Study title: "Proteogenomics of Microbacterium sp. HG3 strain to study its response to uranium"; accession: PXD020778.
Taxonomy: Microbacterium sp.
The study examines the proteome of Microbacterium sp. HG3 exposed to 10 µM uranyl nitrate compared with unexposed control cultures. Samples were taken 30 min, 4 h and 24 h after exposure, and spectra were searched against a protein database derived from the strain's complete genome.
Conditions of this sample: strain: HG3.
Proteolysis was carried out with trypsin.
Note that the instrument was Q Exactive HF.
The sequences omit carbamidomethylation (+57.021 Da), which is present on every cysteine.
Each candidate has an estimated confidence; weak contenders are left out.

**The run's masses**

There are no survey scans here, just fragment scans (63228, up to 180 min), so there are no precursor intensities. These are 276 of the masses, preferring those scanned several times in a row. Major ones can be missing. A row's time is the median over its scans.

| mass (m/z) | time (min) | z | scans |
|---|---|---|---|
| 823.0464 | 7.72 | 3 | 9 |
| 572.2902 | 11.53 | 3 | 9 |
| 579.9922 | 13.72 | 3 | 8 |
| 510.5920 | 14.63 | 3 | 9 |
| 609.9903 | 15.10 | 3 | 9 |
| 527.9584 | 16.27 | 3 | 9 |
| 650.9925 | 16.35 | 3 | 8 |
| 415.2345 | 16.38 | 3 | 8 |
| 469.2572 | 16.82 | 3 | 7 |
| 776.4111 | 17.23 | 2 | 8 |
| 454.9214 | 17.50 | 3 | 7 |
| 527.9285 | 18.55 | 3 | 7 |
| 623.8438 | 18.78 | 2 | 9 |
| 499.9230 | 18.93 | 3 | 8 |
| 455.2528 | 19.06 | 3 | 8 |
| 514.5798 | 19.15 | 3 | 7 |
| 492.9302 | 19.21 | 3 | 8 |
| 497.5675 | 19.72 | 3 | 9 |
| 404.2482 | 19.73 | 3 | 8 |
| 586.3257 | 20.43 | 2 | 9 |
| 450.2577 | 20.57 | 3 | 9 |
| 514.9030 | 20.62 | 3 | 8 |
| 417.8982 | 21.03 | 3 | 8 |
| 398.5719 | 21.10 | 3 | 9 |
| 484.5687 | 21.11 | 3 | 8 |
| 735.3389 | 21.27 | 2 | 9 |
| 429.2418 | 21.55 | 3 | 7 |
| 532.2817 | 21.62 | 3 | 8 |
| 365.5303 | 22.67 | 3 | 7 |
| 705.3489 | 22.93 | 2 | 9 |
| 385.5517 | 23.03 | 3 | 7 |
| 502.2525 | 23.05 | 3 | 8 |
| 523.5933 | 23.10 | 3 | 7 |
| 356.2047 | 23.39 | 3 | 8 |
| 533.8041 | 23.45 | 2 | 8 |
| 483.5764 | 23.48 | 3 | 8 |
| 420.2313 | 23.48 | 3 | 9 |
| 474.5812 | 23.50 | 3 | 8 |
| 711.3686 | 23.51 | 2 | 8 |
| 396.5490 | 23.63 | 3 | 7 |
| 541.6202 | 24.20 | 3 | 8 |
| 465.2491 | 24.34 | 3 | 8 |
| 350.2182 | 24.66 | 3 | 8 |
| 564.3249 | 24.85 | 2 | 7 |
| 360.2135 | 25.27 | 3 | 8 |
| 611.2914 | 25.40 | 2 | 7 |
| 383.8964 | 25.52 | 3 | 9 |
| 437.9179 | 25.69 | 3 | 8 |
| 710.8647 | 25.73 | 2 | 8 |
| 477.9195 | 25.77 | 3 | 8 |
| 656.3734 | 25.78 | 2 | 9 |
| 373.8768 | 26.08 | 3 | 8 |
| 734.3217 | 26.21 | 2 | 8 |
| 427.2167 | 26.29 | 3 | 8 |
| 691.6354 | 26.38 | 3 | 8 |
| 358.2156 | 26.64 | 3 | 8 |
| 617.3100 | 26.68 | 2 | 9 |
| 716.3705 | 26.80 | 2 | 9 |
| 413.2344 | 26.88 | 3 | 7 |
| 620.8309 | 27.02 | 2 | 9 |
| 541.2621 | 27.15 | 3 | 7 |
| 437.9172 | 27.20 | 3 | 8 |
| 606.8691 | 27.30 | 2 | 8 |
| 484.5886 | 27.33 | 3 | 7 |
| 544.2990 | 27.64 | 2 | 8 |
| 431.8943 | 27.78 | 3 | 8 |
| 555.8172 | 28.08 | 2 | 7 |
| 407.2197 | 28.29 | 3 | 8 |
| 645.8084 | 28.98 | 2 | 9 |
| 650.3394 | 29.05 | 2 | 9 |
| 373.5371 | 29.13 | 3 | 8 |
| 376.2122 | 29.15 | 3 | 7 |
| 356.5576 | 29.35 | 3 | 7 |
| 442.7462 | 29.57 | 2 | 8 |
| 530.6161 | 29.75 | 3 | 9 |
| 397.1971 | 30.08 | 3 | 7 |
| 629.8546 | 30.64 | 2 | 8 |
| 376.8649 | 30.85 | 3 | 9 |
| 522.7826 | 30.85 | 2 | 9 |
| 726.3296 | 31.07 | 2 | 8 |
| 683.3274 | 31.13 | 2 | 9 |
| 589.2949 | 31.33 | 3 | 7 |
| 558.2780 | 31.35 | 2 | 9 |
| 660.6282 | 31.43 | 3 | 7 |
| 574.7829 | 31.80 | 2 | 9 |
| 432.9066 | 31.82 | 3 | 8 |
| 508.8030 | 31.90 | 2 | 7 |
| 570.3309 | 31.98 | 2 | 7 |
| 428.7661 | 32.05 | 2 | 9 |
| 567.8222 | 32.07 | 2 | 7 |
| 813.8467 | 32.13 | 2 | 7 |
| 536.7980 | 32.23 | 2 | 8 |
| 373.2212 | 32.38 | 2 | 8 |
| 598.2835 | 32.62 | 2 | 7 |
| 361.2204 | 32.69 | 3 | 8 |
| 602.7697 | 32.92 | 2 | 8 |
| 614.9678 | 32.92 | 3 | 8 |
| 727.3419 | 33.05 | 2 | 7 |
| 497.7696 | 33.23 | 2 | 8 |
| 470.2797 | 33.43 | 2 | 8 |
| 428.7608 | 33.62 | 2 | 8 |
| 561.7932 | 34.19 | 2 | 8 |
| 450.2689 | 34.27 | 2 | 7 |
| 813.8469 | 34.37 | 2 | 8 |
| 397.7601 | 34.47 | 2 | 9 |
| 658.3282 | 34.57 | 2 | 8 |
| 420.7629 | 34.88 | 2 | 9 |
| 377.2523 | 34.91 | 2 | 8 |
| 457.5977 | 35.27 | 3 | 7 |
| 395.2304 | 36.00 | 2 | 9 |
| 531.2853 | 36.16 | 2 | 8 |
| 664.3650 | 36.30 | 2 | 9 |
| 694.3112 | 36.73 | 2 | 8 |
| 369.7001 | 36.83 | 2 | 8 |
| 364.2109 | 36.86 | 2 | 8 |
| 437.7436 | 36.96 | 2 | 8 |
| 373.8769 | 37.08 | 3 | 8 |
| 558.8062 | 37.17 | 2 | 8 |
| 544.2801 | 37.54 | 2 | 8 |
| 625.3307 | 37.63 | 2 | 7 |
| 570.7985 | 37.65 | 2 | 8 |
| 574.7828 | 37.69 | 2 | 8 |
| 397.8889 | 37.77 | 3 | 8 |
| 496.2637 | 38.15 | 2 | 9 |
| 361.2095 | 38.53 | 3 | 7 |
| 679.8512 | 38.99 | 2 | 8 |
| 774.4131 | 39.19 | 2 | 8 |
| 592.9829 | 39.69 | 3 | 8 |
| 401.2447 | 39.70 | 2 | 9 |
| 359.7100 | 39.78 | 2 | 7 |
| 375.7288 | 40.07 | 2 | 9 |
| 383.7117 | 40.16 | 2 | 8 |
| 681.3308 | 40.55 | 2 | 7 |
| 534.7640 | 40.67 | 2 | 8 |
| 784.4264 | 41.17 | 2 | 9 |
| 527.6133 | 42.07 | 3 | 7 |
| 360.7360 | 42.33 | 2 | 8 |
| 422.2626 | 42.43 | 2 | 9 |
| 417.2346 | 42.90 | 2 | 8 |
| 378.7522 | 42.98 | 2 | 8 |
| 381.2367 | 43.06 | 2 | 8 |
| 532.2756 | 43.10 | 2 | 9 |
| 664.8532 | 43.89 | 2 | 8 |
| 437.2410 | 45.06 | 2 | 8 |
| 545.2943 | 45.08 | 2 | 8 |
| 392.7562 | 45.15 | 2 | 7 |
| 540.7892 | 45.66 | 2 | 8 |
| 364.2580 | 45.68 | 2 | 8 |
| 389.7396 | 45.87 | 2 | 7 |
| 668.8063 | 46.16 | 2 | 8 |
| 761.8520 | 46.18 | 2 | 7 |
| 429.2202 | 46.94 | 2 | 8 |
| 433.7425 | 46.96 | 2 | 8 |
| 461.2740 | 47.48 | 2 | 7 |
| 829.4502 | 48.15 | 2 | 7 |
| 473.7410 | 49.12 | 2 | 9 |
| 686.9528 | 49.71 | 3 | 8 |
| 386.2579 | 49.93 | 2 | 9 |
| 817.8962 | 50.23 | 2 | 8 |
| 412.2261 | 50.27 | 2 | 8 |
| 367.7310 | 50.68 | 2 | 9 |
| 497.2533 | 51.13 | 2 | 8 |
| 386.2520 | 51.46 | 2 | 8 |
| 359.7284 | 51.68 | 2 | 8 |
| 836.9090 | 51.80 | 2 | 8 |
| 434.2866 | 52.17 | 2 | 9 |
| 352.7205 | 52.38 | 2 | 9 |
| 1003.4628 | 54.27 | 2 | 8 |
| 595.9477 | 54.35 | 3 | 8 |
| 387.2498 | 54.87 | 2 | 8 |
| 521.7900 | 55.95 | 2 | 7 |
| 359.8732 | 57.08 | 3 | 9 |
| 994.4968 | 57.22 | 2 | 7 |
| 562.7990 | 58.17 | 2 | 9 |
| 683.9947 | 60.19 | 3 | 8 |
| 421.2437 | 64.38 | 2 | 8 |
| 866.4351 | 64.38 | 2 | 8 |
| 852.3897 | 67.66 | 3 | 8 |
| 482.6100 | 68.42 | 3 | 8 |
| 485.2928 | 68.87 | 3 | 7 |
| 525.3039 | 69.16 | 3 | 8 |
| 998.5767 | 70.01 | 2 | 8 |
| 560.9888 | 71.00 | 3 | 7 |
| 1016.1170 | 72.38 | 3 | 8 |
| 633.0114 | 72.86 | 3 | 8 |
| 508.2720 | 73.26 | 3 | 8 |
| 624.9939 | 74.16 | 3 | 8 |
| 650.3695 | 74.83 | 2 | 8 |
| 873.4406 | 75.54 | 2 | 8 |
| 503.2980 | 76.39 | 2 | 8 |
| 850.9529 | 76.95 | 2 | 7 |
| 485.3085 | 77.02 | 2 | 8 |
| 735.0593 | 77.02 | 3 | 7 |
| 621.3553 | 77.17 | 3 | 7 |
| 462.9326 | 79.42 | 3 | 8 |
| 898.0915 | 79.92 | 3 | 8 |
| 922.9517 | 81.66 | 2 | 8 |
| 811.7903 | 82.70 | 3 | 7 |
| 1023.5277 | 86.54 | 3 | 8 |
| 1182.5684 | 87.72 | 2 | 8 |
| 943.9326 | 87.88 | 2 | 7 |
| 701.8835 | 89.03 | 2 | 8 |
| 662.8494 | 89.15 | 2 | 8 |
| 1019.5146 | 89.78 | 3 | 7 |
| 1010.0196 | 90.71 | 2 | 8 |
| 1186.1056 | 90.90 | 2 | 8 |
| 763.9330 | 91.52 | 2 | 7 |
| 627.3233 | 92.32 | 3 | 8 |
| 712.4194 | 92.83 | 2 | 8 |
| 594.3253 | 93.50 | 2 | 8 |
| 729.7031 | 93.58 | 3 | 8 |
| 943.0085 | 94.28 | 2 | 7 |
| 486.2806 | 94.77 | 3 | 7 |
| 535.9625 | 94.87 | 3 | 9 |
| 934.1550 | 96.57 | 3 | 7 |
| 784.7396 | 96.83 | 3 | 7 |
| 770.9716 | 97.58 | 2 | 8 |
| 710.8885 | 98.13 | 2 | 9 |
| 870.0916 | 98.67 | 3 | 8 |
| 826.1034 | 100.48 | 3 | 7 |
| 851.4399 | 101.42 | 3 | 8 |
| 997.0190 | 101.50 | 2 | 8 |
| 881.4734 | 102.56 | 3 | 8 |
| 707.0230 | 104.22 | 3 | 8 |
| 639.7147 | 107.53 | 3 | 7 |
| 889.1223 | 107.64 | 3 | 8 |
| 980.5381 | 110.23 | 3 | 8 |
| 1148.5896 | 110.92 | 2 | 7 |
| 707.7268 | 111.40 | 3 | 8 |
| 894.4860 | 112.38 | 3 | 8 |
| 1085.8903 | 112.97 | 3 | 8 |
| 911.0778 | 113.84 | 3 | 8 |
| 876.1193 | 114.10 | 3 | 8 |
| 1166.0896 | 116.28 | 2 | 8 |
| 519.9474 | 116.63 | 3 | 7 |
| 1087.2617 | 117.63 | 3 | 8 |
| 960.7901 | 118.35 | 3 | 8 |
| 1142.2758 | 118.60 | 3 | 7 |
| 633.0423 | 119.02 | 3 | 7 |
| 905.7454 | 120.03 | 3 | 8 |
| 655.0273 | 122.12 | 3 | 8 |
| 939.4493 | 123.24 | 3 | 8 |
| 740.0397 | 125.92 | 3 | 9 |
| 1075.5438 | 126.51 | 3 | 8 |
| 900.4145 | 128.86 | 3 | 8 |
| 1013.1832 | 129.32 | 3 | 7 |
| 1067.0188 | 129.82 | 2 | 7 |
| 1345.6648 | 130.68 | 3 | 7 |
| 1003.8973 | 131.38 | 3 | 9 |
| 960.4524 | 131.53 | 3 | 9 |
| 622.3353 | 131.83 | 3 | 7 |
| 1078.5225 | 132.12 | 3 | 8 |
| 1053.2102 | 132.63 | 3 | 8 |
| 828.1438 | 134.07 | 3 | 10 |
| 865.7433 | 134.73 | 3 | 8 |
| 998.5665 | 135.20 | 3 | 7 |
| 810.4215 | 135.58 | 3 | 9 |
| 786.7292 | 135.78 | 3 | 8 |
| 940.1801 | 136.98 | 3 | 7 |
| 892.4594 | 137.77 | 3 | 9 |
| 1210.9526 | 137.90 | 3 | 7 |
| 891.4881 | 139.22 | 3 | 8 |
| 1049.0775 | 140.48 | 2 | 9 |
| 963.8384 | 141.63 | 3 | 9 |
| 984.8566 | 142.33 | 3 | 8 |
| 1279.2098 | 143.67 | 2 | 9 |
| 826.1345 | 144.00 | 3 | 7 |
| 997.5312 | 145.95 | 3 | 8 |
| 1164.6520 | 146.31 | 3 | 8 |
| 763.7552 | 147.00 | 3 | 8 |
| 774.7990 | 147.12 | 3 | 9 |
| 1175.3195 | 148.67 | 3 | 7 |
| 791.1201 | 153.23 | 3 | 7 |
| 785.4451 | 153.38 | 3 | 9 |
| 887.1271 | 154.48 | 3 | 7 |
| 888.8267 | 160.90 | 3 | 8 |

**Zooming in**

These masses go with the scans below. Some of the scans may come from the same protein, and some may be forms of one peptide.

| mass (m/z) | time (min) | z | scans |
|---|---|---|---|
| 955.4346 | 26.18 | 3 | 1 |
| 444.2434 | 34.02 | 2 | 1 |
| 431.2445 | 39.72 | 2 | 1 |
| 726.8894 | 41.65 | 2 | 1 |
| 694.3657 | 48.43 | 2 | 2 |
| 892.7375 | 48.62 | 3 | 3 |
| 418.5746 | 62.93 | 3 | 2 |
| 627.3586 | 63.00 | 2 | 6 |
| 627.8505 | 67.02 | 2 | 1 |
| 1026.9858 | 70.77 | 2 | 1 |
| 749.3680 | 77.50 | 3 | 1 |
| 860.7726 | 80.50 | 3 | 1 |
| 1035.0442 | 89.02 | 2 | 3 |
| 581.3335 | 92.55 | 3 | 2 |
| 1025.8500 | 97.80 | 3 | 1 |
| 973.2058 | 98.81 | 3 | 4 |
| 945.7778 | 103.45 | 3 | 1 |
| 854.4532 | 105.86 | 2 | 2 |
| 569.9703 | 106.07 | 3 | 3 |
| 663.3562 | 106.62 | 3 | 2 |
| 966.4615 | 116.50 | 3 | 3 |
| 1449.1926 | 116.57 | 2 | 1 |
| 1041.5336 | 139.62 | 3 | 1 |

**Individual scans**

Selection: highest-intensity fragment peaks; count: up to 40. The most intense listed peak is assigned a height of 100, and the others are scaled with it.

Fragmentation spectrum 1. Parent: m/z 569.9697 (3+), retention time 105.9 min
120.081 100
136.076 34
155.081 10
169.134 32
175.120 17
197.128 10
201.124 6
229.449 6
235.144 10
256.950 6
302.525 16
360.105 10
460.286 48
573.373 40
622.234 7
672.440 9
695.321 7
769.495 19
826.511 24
Marked peaks: 175.12 y1; 460.29 y4; 573.37 y5; 672.44 y6; 769.50 y7; 826.51 y8; 622.23 b5; 235.14 a2; 155.08 int(GP); 169.13 int(PV-CO); 197.13 int(PV); 201.12 int(LS); 360.11 int(DDE); 120.08 imm F; 136.08 imm Y
Ranked matches: {"VYDDEIFGPVLSVVR": "high, 99%"}
Source protein: methylmalonate-semialdehyde dehydrogenase (CoA acylating) (F6W70_04280, A0AAD3X3M2, Microbacterium maritypicum)

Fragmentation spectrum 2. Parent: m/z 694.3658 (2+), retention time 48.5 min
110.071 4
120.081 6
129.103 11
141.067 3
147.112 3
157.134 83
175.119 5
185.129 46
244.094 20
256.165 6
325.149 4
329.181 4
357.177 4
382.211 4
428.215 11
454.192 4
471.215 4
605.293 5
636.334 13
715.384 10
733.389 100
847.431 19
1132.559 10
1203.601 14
Marked peaks: 147.11 y1; 636.33 y6; 733.39 y7; 847.43 y8; 1132.56 y11; 1203.60 y12; 185.13 b2; 256.17 b3; 428.22 b5; 129.10 y1-H2O; 715.38 y7-H2O; 157.13 a2; 244.09 int(AGD); 357.18 int(IAGD); 120.08 imm F
Ranked matches: {"AIAGDLNPPGSTFK": "high, 99%"}
Source protein: Penicillin-binding transpeptidase domain-containing protein (PWF71_00160, A0AAJ6ANG7, Microbacterium maritypicum)

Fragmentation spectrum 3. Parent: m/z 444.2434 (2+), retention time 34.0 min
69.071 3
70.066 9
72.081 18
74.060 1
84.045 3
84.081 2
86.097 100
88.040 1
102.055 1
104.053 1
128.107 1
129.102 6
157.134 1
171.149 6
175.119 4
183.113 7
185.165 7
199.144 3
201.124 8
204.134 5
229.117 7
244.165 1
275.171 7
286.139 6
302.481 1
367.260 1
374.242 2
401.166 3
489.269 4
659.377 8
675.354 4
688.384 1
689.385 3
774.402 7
Marked peaks: 204.13 y2; 275.17 y3; 374.24 y4; 489.27 y5; 659.38 y7; 774.40 y8; 229.12 b2; 286.14 b3; 129.10 y1-H2O; 201.12 a2; 401.17 int(DGID); 72.08 imm V; 84.08 imm K-NH3; 86.10 imm L/I; 88.04 imm D
Ranked matches: {"IDGIDVAGK": "high, 99%"}
Source protein: Penicillin-binding transpeptidase domain-containing protein (PWF71_00160, A0AAJ6ANG7, Microbacterium maritypicum)

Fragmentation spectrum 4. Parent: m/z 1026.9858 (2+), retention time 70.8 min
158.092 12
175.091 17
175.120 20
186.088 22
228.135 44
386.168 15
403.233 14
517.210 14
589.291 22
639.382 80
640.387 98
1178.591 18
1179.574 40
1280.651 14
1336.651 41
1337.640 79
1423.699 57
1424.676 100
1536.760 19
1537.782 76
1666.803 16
Marked peaks: 175.12 y1; 403.23 y3; 589.29 y5; 1178.59 y11; 1336.65 y13; 1423.70 y14; 1536.76 y15; 517.21 b5; 158.09 y1-NH3; 175.09 a2
Ranked matches: {"AMNAELSGTGSNAFLGEVER": "fairly high, 90%"}
Source protein: Penicillin-binding transpeptidase domain-containing protein (PWF71_00160, A0AAJ6ANG7, Microbacterium maritypicum)

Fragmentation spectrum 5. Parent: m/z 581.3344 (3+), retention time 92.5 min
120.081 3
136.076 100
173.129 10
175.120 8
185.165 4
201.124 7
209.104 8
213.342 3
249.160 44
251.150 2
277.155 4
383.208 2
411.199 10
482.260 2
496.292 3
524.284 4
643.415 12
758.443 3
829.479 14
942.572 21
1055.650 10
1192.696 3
Marked peaks: 175.12 y1; 643.42 y5; 758.44 y6; 829.48 y7; 942.57 y8; 1055.65 y9; 277.16 b2; 249.16 a2; 209.10 int(AH); 251.15 int(HL); 411.20 int(TTAH); 136.08 imm Y
Ranked matches: {"YITTAHLIADIELLR": "high, 99%"}

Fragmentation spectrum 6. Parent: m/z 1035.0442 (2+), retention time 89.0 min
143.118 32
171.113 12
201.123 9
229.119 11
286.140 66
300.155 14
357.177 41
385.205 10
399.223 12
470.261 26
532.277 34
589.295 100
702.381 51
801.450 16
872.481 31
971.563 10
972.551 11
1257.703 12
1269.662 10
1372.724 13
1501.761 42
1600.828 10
Marked peaks: 532.28 y6; 589.30 y7; 702.38 y8; 801.45 y9; 872.48 y10; 971.56 y11; 171.11 b2; 286.14 b3; 399.22 b4; 470.26 b5; 143.12 a2; 201.12 int(ID-CO); 229.12 int(ID); 300.16 int(DLA)
Ranked matches: {"GIDLAVEDGEVVAVIGPSGSGK": "fairly high, 90%"}

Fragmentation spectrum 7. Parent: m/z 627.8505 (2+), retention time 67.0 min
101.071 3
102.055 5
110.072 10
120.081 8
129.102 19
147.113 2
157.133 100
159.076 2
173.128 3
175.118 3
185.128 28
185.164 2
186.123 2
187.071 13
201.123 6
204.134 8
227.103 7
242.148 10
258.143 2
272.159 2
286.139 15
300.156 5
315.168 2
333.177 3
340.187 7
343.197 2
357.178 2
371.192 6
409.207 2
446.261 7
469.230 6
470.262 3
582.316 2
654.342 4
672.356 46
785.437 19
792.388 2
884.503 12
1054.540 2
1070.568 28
Marked peaks: 147.11 y1; 204.13 y2; 333.18 y3; 446.26 y4; 672.36 y6; 785.44 y7; 884.50 y8; 1070.57 y10; 185.13 b2; 242.15 b3; 371.19 b4; 470.26 b5; 129.10 y1-H2O; 186.12 y2-H2O; 315.17 y3-H2O; 654.34 y6-H2O; 157.13 a2; 343.20 a4; 159.08 int(GE-CO); 187.07 int(GE); 227.10 int(PE); 286.14 int(GEV); 300.16 int(IGE); 340.19 int(LPE); 469.23 int(PELQ[Deamidated]); 102.06 imm E
Ranked matches: {"AIGEVLPELQ[Deamidated]GK": "high, 99%"}
Source protein: Type I glyceraldehyde-3-phosphate dehydrogenase (gap, A0ACD4B9X8, Microbacterium maritypicum)

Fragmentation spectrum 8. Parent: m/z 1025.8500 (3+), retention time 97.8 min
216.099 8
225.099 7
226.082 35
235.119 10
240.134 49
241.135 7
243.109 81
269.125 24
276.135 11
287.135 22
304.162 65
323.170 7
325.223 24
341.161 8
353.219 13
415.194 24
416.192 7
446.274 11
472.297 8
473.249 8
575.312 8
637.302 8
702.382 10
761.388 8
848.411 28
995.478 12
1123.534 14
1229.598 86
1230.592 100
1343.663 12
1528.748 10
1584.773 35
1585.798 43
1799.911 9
Marked peaks: none
Ranked matches: unassigned
Part of the spectrum fits: ATNQPAAIFQSFTIGGQLPHFSGEEGTLR/3 at m/z 1025.52, with 287.14 b3; 415.19 b4; 446.27 y4; 575.31 y5; 848.41 y8; 995.48 y9; 1229.60 y11; 1584.77 y15

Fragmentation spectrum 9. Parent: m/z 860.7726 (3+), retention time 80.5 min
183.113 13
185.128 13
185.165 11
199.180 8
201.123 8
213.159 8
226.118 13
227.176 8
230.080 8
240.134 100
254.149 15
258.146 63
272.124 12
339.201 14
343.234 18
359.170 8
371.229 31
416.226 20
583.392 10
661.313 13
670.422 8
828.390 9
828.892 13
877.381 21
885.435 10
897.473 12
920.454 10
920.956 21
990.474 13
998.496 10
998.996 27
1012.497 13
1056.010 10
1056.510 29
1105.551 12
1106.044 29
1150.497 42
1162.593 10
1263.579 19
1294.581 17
Marked peaks: 897.47 y6; 1012.50 y7; 828.39 y14^2; 920.45 y16^2; 998.50 y18^2; 1056.01 y19^2; 1105.55 y20^2; 258.15 b3; 371.23 b4; 1294.58 y10-NH3; 240.13 b3-H2O; 343.23 a4; 272.12 int(VDG); 828.89 y14^2 isotope; 920.96 y16^2 isotope; 1106.04 y20^2 isotope
Ranked matches: {"GSIIVDGVAIASSVPSDDRYQFQR": "fairly high, 90%"}
Source protein: Penicillin-binding transpeptidase domain-containing protein (PWF71_00160, A0AAJ6ANG7, Microbacterium maritypicum)
Apparently also in the isolation window: VTAWLCITDNMPSGR/2 at m/z 860.91, with 201.12 b2; 416.23 y4; 661.31 y6; 877.38 y8; 990.47 y9; 1150.50 y10; 1263.58 y11

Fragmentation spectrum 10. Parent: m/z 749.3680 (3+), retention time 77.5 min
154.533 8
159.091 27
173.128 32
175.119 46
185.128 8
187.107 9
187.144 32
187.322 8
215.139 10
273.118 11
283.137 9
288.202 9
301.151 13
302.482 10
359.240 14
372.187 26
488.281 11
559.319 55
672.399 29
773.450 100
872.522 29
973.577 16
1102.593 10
Marked peaks: 175.12 y1; 288.20 y2; 359.24 y3; 488.28 y4; 559.32 y5; 672.40 y6; 773.45 y7; 872.52 y8; 187.11 b2; 301.15 b3; 372.19 b4; 283.14 b3-H2O; 185.13 int(IA); 187.14 int(TI-CO); 215.14 int(TI); 273.12 int(SNA); 159.09 imm W
Ranked matches: {"VSNAWGGTCGPGETVTIAEAIR": "low, 50%", "VSNAWGSACGPGETVTIAEAIR": "low, 50%"}
More than one sequence is compatible with the scan.
Source protein: Penicillin-binding transpeptidase domain-containing protein (PWF71_00160, A0AAJ6ANG7, Microbacterium maritypicum), if the peptide is right

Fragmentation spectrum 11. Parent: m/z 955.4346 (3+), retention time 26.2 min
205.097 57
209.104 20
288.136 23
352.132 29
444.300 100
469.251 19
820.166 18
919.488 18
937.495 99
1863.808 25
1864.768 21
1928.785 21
Marked peaks: 444.30 y3; 937.50 y8; 469.25 y8^2; 205.10 b2; 352.13 b3; 919.49 y8-H2O; 288.14 b3-CH4SO; 209.10 int(AH)
Ranked matches: {"GFM[Oxidation]M[Oxidation]TAHAYTADQNLQDGPHSDLRR": "low, 60%"}
Source protein: Type I glyceraldehyde-3-phosphate dehydrogenase (gap, A0ACD4B9X8, Microbacterium maritypicum), if the peptide is right

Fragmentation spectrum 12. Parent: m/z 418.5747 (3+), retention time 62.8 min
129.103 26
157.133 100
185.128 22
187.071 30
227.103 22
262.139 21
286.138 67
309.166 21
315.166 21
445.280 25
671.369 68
Relative to scan 7, this peptide measures about 0.98 Da lighter. Shared peaks include that scan's b2. Shifted by that mass: scan 7's y4 to 445.28, y6 to 671.37.
Marked peaks: 445.28 y4; 671.37 y6; 185.13 b2; 129.10 y1-H2O; 315.17 y3-NH3; 157.13 a2; 187.07 int(GE); 227.10 int(PE); 286.14 int(GEV)
Ranked matches: {"AIGEVLPELQGK": "fairly high, 90%"}
Source protein: Type I glyceraldehyde-3-phosphate dehydrogenase (gap, A0ACD4B9X8, Microbacterium maritypicum)

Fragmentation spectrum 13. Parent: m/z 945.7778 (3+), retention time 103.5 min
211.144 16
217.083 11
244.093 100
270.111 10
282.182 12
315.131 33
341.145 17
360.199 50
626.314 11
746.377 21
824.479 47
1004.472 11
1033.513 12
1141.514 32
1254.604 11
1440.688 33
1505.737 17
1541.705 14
Marked peaks: 360.20 y3; 746.38 y7; 1004.47 y9; 1141.51 y10; 1254.60 y11; 1440.69 y13; 1541.71 y14; 244.09 b3; 315.13 b4; 217.08 int(TD)
Ranked matches: {"DAGAFAAYLVDAETGELHEEGLTDGQR": "fairly high, 90%"}
Source protein: DUF4032 domain-containing protein (PWF71_12815, A0AAJ5V9S2, Microbacterium maritypicum)

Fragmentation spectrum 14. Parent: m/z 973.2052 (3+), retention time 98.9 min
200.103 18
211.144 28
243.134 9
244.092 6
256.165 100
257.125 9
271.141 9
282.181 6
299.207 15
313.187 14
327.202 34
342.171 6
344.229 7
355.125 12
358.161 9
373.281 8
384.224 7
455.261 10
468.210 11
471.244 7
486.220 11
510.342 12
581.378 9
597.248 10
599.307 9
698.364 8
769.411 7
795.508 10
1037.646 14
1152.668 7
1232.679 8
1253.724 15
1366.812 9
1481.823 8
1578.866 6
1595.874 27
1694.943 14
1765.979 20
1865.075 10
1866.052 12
Marked peaks: 373.28 y3; 510.34 y4; 581.38 y5; 795.51 y7; 1037.65 y9; 1152.67 y10; 1253.72 y11; 1366.81 y12; 1481.82 y13; 1595.87 y14; 1694.94 y15; 1765.98 y16; 256.17 b3; 327.20 b4; 455.26 b5; 299.21 a4; 200.10 int(AQ); 243.13 int(LE); 244.09 int(GAD); 257.13 int(AQG); 313.19 int(LAQ); 358.16 int(DLE); 384.22 int(ALAQ); 471.24 int(DLEI)
Ranked matches: {"AALAQGADLEIVAVNDLTDNKTLAHLLK": "low, 50%", "AALAQGADIEIVAVNDLTDNKTLAHLLK": "low, 50%"}
I/L variants: identical fragment masses.
Source protein: Type I glyceraldehyde-3-phosphate dehydrogenase (gap, A0ACD4B9X8, Microbacterium maritypicum)

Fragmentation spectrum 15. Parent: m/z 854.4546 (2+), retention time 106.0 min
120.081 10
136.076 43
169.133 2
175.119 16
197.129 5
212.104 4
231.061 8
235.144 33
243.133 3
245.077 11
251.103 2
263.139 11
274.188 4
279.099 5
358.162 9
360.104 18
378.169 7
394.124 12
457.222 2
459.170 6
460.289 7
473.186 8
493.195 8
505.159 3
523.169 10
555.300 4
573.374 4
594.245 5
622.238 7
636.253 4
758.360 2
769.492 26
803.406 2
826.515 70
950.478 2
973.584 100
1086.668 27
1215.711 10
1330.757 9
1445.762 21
The same neutral mass as scan 1, at another charge and at about the same time. Shared peaks include scan 1's b5, y1, y4, y5, y7 and y8.
Marked peaks: 175.12 y1; 274.19 y2; 460.29 y4; 573.37 y5; 769.49 y7; 826.52 y8; 973.58 y9; 1086.67 y10; 1215.71 y11; 1445.76 y13; 263.14 b2; 378.17 b3; 493.20 b4; 622.24 b5; 235.14 a2; 594.25 a5; 169.13 int(PV-CO); 197.13 int(PV); 231.06 int(DD); 243.13 int(EI); 245.08 int(DE); 251.10 int(YD-CO); 279.10 int(YD); 358.16 int(DEI); 360.10 int(DDE); 394.12 int(YDD); 473.19 int(DDEI); 523.17 int(YDDE); 120.08 imm F; 136.08 imm Y
Ranked matches: {"VYDDEIFGPVLSVVR": "high, 99%"}
Source protein: methylmalonate-semialdehyde dehydrogenase (CoA acylating) (F6W70_04280, A0AAD3X3M2, Microbacterium maritypicum)

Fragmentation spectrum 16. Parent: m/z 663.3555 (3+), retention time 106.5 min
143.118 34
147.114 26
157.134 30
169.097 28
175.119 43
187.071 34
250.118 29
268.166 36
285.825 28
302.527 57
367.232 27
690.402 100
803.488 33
Marked peaks: 147.11 y1; 690.40 y6; 803.49 y7; 169.10 b2; 268.17 b3; 367.23 b4; 187.07 int(DA)
Ranked matches: {"APVVSPAEFTDAITVITEK": "fairly high, 90%"}
Source protein: Peptidase (MLI01_13510, A0A4Y4B4A2, Microbacterium maritypicum)

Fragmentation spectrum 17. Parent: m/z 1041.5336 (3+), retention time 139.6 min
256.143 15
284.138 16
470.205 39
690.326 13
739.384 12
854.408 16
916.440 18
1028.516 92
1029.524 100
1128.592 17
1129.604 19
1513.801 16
Marked peaks: 916.44 y8; 1029.52 y9; 1128.59 y10; 690.33 b6; 1028.52 b10; 256.14 int(PW-CO); 284.14 int(PW); 470.21 int(PWGE); 1129.60 y10 isotope
Ranked matches: {"AFAERDPAGLPWGELGVDIVIESTGFFTK": "low, 60%"}
Source protein: Type I glyceraldehyde-3-phosphate dehydrogenase (gap, A0ACD4B9X8, Microbacterium maritypicum), if the peptide is right

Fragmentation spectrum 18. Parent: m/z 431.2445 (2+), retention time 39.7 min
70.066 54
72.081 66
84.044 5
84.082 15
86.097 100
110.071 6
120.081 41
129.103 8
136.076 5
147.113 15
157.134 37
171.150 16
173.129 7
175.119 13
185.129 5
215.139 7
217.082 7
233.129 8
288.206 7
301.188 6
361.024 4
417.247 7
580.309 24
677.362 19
Marked peaks: 175.12 y1; 288.21 y2; 417.25 y3; 580.31 y4; 677.36 y5; 185.13 b2; 157.13 a2; 70.07 imm P; 84.04 imm E-H2O; 86.10 imm L/I; 136.08 imm Y
Ranked matches: {"AIPYELR": "high, 99%"}
Source protein: DUF4032 domain-containing protein (PWF71_12815, A0AAJ5V9S2, Microbacterium maritypicum)

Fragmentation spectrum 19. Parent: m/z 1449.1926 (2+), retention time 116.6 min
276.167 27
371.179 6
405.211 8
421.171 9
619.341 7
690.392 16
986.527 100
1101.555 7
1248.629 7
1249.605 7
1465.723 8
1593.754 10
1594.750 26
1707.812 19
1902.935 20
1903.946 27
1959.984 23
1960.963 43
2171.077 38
Marked peaks: 276.17 y2; 405.21 y3; 619.34 y5; 690.39 y6; 986.53 y9; 1101.56 y10; 1248.63 y11; 1593.75 y14; 1902.94 y17; 1959.98 y18; 421.17 b4; 1903.95 y17 isotope
Ranked matches: {"GFDTFCPLGPVIETDFDPAQATIETR": "fairly high, 90%"}

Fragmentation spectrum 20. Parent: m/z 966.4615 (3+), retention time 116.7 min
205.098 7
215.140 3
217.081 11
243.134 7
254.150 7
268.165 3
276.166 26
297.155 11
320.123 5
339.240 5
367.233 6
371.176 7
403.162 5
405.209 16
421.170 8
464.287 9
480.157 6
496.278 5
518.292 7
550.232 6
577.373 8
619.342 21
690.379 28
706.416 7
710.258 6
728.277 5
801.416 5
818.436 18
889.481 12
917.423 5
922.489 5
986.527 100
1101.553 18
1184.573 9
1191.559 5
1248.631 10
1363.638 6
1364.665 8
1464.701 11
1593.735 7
Same neutral mass as scan 19, at another charge and at about the same time. The peaks in common include that scan's y2, y3, y5, y6, y9, y10, y11 and y14.
Marked peaks: 276.17 y2; 405.21 y3; 518.29 y4; 619.34 y5; 690.38 y6; 818.44 y7; 889.48 y8; 986.53 y9; 1101.55 y10; 1248.63 y11; 1363.64 y12; 1464.70 y13; 1593.74 y14; 205.10 b2; 320.12 b3; 421.17 b4; 728.28 b6; 1191.56 b11; 801.42 y7-NH3; 403.16 b4-H2O; 550.23 b5-H2O; 710.26 b6-H2O; 215.14 int(TI); 217.08 int(DT); 243.13 int(IE); 254.15 int(GPV); 268.17 int(PLG); 297.16 int(PAQ); 367.23 int(LGPV); 371.18 int(CPL); 464.29 int(PLGPV); 577.37 int(PLGPVI)
Ranked matches: {"GFDTFCPLGPVIETDFDPAQATIETR": "high, 99%"}

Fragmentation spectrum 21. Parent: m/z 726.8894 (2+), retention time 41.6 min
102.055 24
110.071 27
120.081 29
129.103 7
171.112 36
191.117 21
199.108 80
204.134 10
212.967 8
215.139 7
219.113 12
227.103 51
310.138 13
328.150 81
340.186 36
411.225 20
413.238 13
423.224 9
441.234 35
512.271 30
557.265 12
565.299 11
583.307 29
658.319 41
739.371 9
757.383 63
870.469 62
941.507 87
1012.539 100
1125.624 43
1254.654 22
Marked peaks: 204.13 y2; 557.27 y5; 658.32 y6; 757.38 y7; 870.47 y8; 941.51 y9; 1012.54 y10; 1125.62 y11; 199.11 b2; 328.15 b3; 441.23 b4; 512.27 b5; 583.31 b6; 129.10 y1-H2O; 739.37 y7-H2O; 310.14 b3-H2O; 423.22 b4-H2O; 565.30 b6-H2O; 171.11 a2; 413.24 a4; 227.10 int(PE); 340.19 int(PEL); 411.23 int(PELA); 102.06 imm E; 110.07 imm H
Ranked matches: {"TPELAAIVTSEHGK": "high, 99%"}
Source protein: methylmalonate-semialdehyde dehydrogenase (CoA acylating) (F6W70_04280, A0AAD3X3M2, Microbacterium maritypicum)

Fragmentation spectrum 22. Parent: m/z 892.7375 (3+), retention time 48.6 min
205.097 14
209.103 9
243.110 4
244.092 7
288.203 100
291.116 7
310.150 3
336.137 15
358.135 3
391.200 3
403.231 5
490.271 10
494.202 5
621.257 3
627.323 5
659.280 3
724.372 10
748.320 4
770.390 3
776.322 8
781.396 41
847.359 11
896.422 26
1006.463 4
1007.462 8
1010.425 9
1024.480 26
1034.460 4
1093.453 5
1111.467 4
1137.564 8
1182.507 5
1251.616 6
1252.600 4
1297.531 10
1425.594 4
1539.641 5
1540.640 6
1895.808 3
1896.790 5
Marked peaks: 288.20 y2; 403.23 y3; 627.32 y5; 724.37 y6; 781.40 y7; 391.20 y7^2; 896.42 y8; 1024.48 y9; 1137.56 y10; 1251.62 y11; 205.10 b2; 336.14 b3; 776.32 b7; 847.36 b8; 1010.43 b9; 1111.47 b10; 1182.51 b11; 1297.53 b12; 1425.59 b13; 1539.64 b14; 1895.81 b17; 1006.46 y9-H2O; 1007.46 y9-NH3; 621.26 b6-H2O; 1093.45 b10-H2O; 209.10 int(AH); 243.11 int(QN); 244.09 int(DQ); 310.15 int(TAH); 358.14 int(DQN); 1540.64 b14 isotope
Ranked matches: {"GFMMTAHAYTADQNLQDGPHSDLR": "high, 99%"}
Source protein: Type I glyceraldehyde-3-phosphate dehydrogenase (gap, A0ACD4B9X8, Microbacterium maritypicum)

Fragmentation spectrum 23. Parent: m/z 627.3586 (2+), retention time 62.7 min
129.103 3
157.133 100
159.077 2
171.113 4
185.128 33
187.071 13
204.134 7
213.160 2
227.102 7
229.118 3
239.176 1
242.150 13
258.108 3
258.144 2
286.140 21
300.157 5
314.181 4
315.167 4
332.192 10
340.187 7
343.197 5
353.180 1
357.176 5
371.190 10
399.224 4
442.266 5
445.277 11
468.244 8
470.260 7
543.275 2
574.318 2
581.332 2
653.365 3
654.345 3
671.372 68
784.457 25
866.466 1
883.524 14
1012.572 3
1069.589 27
The same neutral mass as scan 12, in a different charge state and at about the same time. Recurring here: that scan's b2, y4 and y6.
Marked peaks: 204.13 y2; 332.19 y3; 445.28 y4; 574.32 y5; 671.37 y6; 784.46 y7; 883.52 y8; 442.27 y8^2; 1012.57 y9; 1069.59 y10; 185.13 b2; 242.15 b3; 371.19 b4; 470.26 b5; 129.10 y1-H2O; 314.18 y3-H2O; 315.17 y3-NH3; 653.37 y6-H2O; 654.35 y6-NH3; 353.18 b4-H2O; 157.13 a2; 343.20 a4; 159.08 int(GE-CO); 171.11 int(IG); 187.07 int(GE); 213.16 int(VL); 227.10 int(PE); 229.12 int(EV); 286.14 int(GEV); 300.16 int(IGE); 340.19 int(LPE); 399.22 int(IGEV); 468.24 int(PELQ)
Ranked matches: {"AIGEVLPELQGK": "high, 99%"}
Source protein: Type I glyceraldehyde-3-phosphate dehydrogenase (gap, A0ACD4B9X8, Microbacterium maritypicum)

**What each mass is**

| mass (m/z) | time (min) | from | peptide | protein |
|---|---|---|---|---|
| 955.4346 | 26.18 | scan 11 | GFM[Oxidation]M[Oxidation]TAHAYTADQNLQDGPHSDLRR (uncertain) | gap, if the peptide is right |
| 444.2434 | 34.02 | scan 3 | IDGIDVAGK | Penicillin-binding transpeptidase domain-containing protein (A0AAJ6ANG7) |
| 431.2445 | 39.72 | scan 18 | AIPYELR | DUF4032 domain-containing protein (A0AAJ5V9S2) |
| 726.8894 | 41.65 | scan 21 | TPELAAIVTSEHGK | methylmalonate-semialdehyde dehydrogenase (CoA acylating) (A0AAD3X3M2) |
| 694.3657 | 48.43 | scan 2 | AIAGDLNPPGSTFK | Penicillin-binding transpeptidase domain-containing protein (A0AAJ6ANG7) |
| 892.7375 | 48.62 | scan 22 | GFMMTAHAYTADQNLQDGPHSDLR | gap |
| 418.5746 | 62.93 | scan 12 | AIGEVLPELQGK | gap |
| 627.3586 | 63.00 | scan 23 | AIGEVLPELQGK | gap |
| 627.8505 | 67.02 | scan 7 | AIGEVLPELQ[Deamidated]GK | gap |
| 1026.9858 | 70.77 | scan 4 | AMNAELSGTGSNAFLGEVER | Penicillin-binding transpeptidase domain-containing protein (A0AAJ6ANG7) |
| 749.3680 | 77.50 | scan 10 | VSNAWGGTCGPGETVTIAEAIR (uncertain) | Penicillin-binding transpeptidase domain-containing protein (A0AAJ6ANG7), if the peptide is right |
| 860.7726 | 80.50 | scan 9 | GSIIVDGVAIASSVPSDDRYQFQR | Penicillin-binding transpeptidase domain-containing protein (A0AAJ6ANG7) |
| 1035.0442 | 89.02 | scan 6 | GIDLAVEDGEVVAVIGPSGSGK | - |
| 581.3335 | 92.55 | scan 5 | YITTAHLIADIELLR | - |
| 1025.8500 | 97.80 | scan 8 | unassigned | - |
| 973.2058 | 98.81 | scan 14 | AALAQGADLEIVAVNDLTDNKTLAHLLK (I or L uncertain) | gap |
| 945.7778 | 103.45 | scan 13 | DAGAFAAYLVDAETGELHEEGLTDGQR | DUF4032 domain-containing protein (A0AAJ5V9S2) |
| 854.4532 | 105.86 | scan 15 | VYDDEIFGPVLSVVR | methylmalonate-semialdehyde dehydrogenase (CoA acylating) (A0AAD3X3M2) |
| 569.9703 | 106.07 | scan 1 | VYDDEIFGPVLSVVR | methylmalonate-semialdehyde dehydrogenase (CoA acylating) (A0AAD3X3M2) |
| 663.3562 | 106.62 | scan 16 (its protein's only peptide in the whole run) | APVVSPAEFTDAITVITEK | Peptidase (A0A4Y4B4A2) (rests on one peptide) |
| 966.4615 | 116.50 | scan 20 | GFDTFCPLGPVIETDFDPAQATIETR | - |
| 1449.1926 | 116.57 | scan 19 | GFDTFCPLGPVIETDFDPAQATIETR | - |
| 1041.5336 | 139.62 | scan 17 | AFAERDPAGLPWGELGVDIVIESTGFFTK (uncertain) | gap, if the peptide is right |

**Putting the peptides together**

- Scans 1, 15 and 21: 2 peptides of methylmalonate-semialdehyde dehydrogenase (CoA acylating) (F6W70_04280, A0AAD3X3M2, Microbacterium maritypicum). These scans cover residues 79-92 and 375-389 of its 494 residues.
- Scans 2, 3, 4 and 9: 4 peptides of Penicillin-binding transpeptidase domain-containing protein (PWF71_00160, A0AAJ6ANG7, Microbacterium maritypicum). These scans cover residues 53-76, 104-123, 209-222 and 414-422 of its 484 residues. Scan 10 may belong here too.
- Scans 7, 12, 14, 22 and 23: 3 peptides of Type I glyceraldehyde-3-phosphate dehydrogenase (gap, A0ACD4B9X8, Microbacterium maritypicum). These scans cover residues 20-47, 174-197 and 216-227 of its 336 residues. Scans 11 and 17 may belong here too.
- Scans 13 and 18: 2 peptides of DUF4032 domain-containing protein (PWF71_12815, A0AAJ5V9S2, Microbacterium maritypicum). These scans cover residues 162-188 and 346-352 of its 434 residues.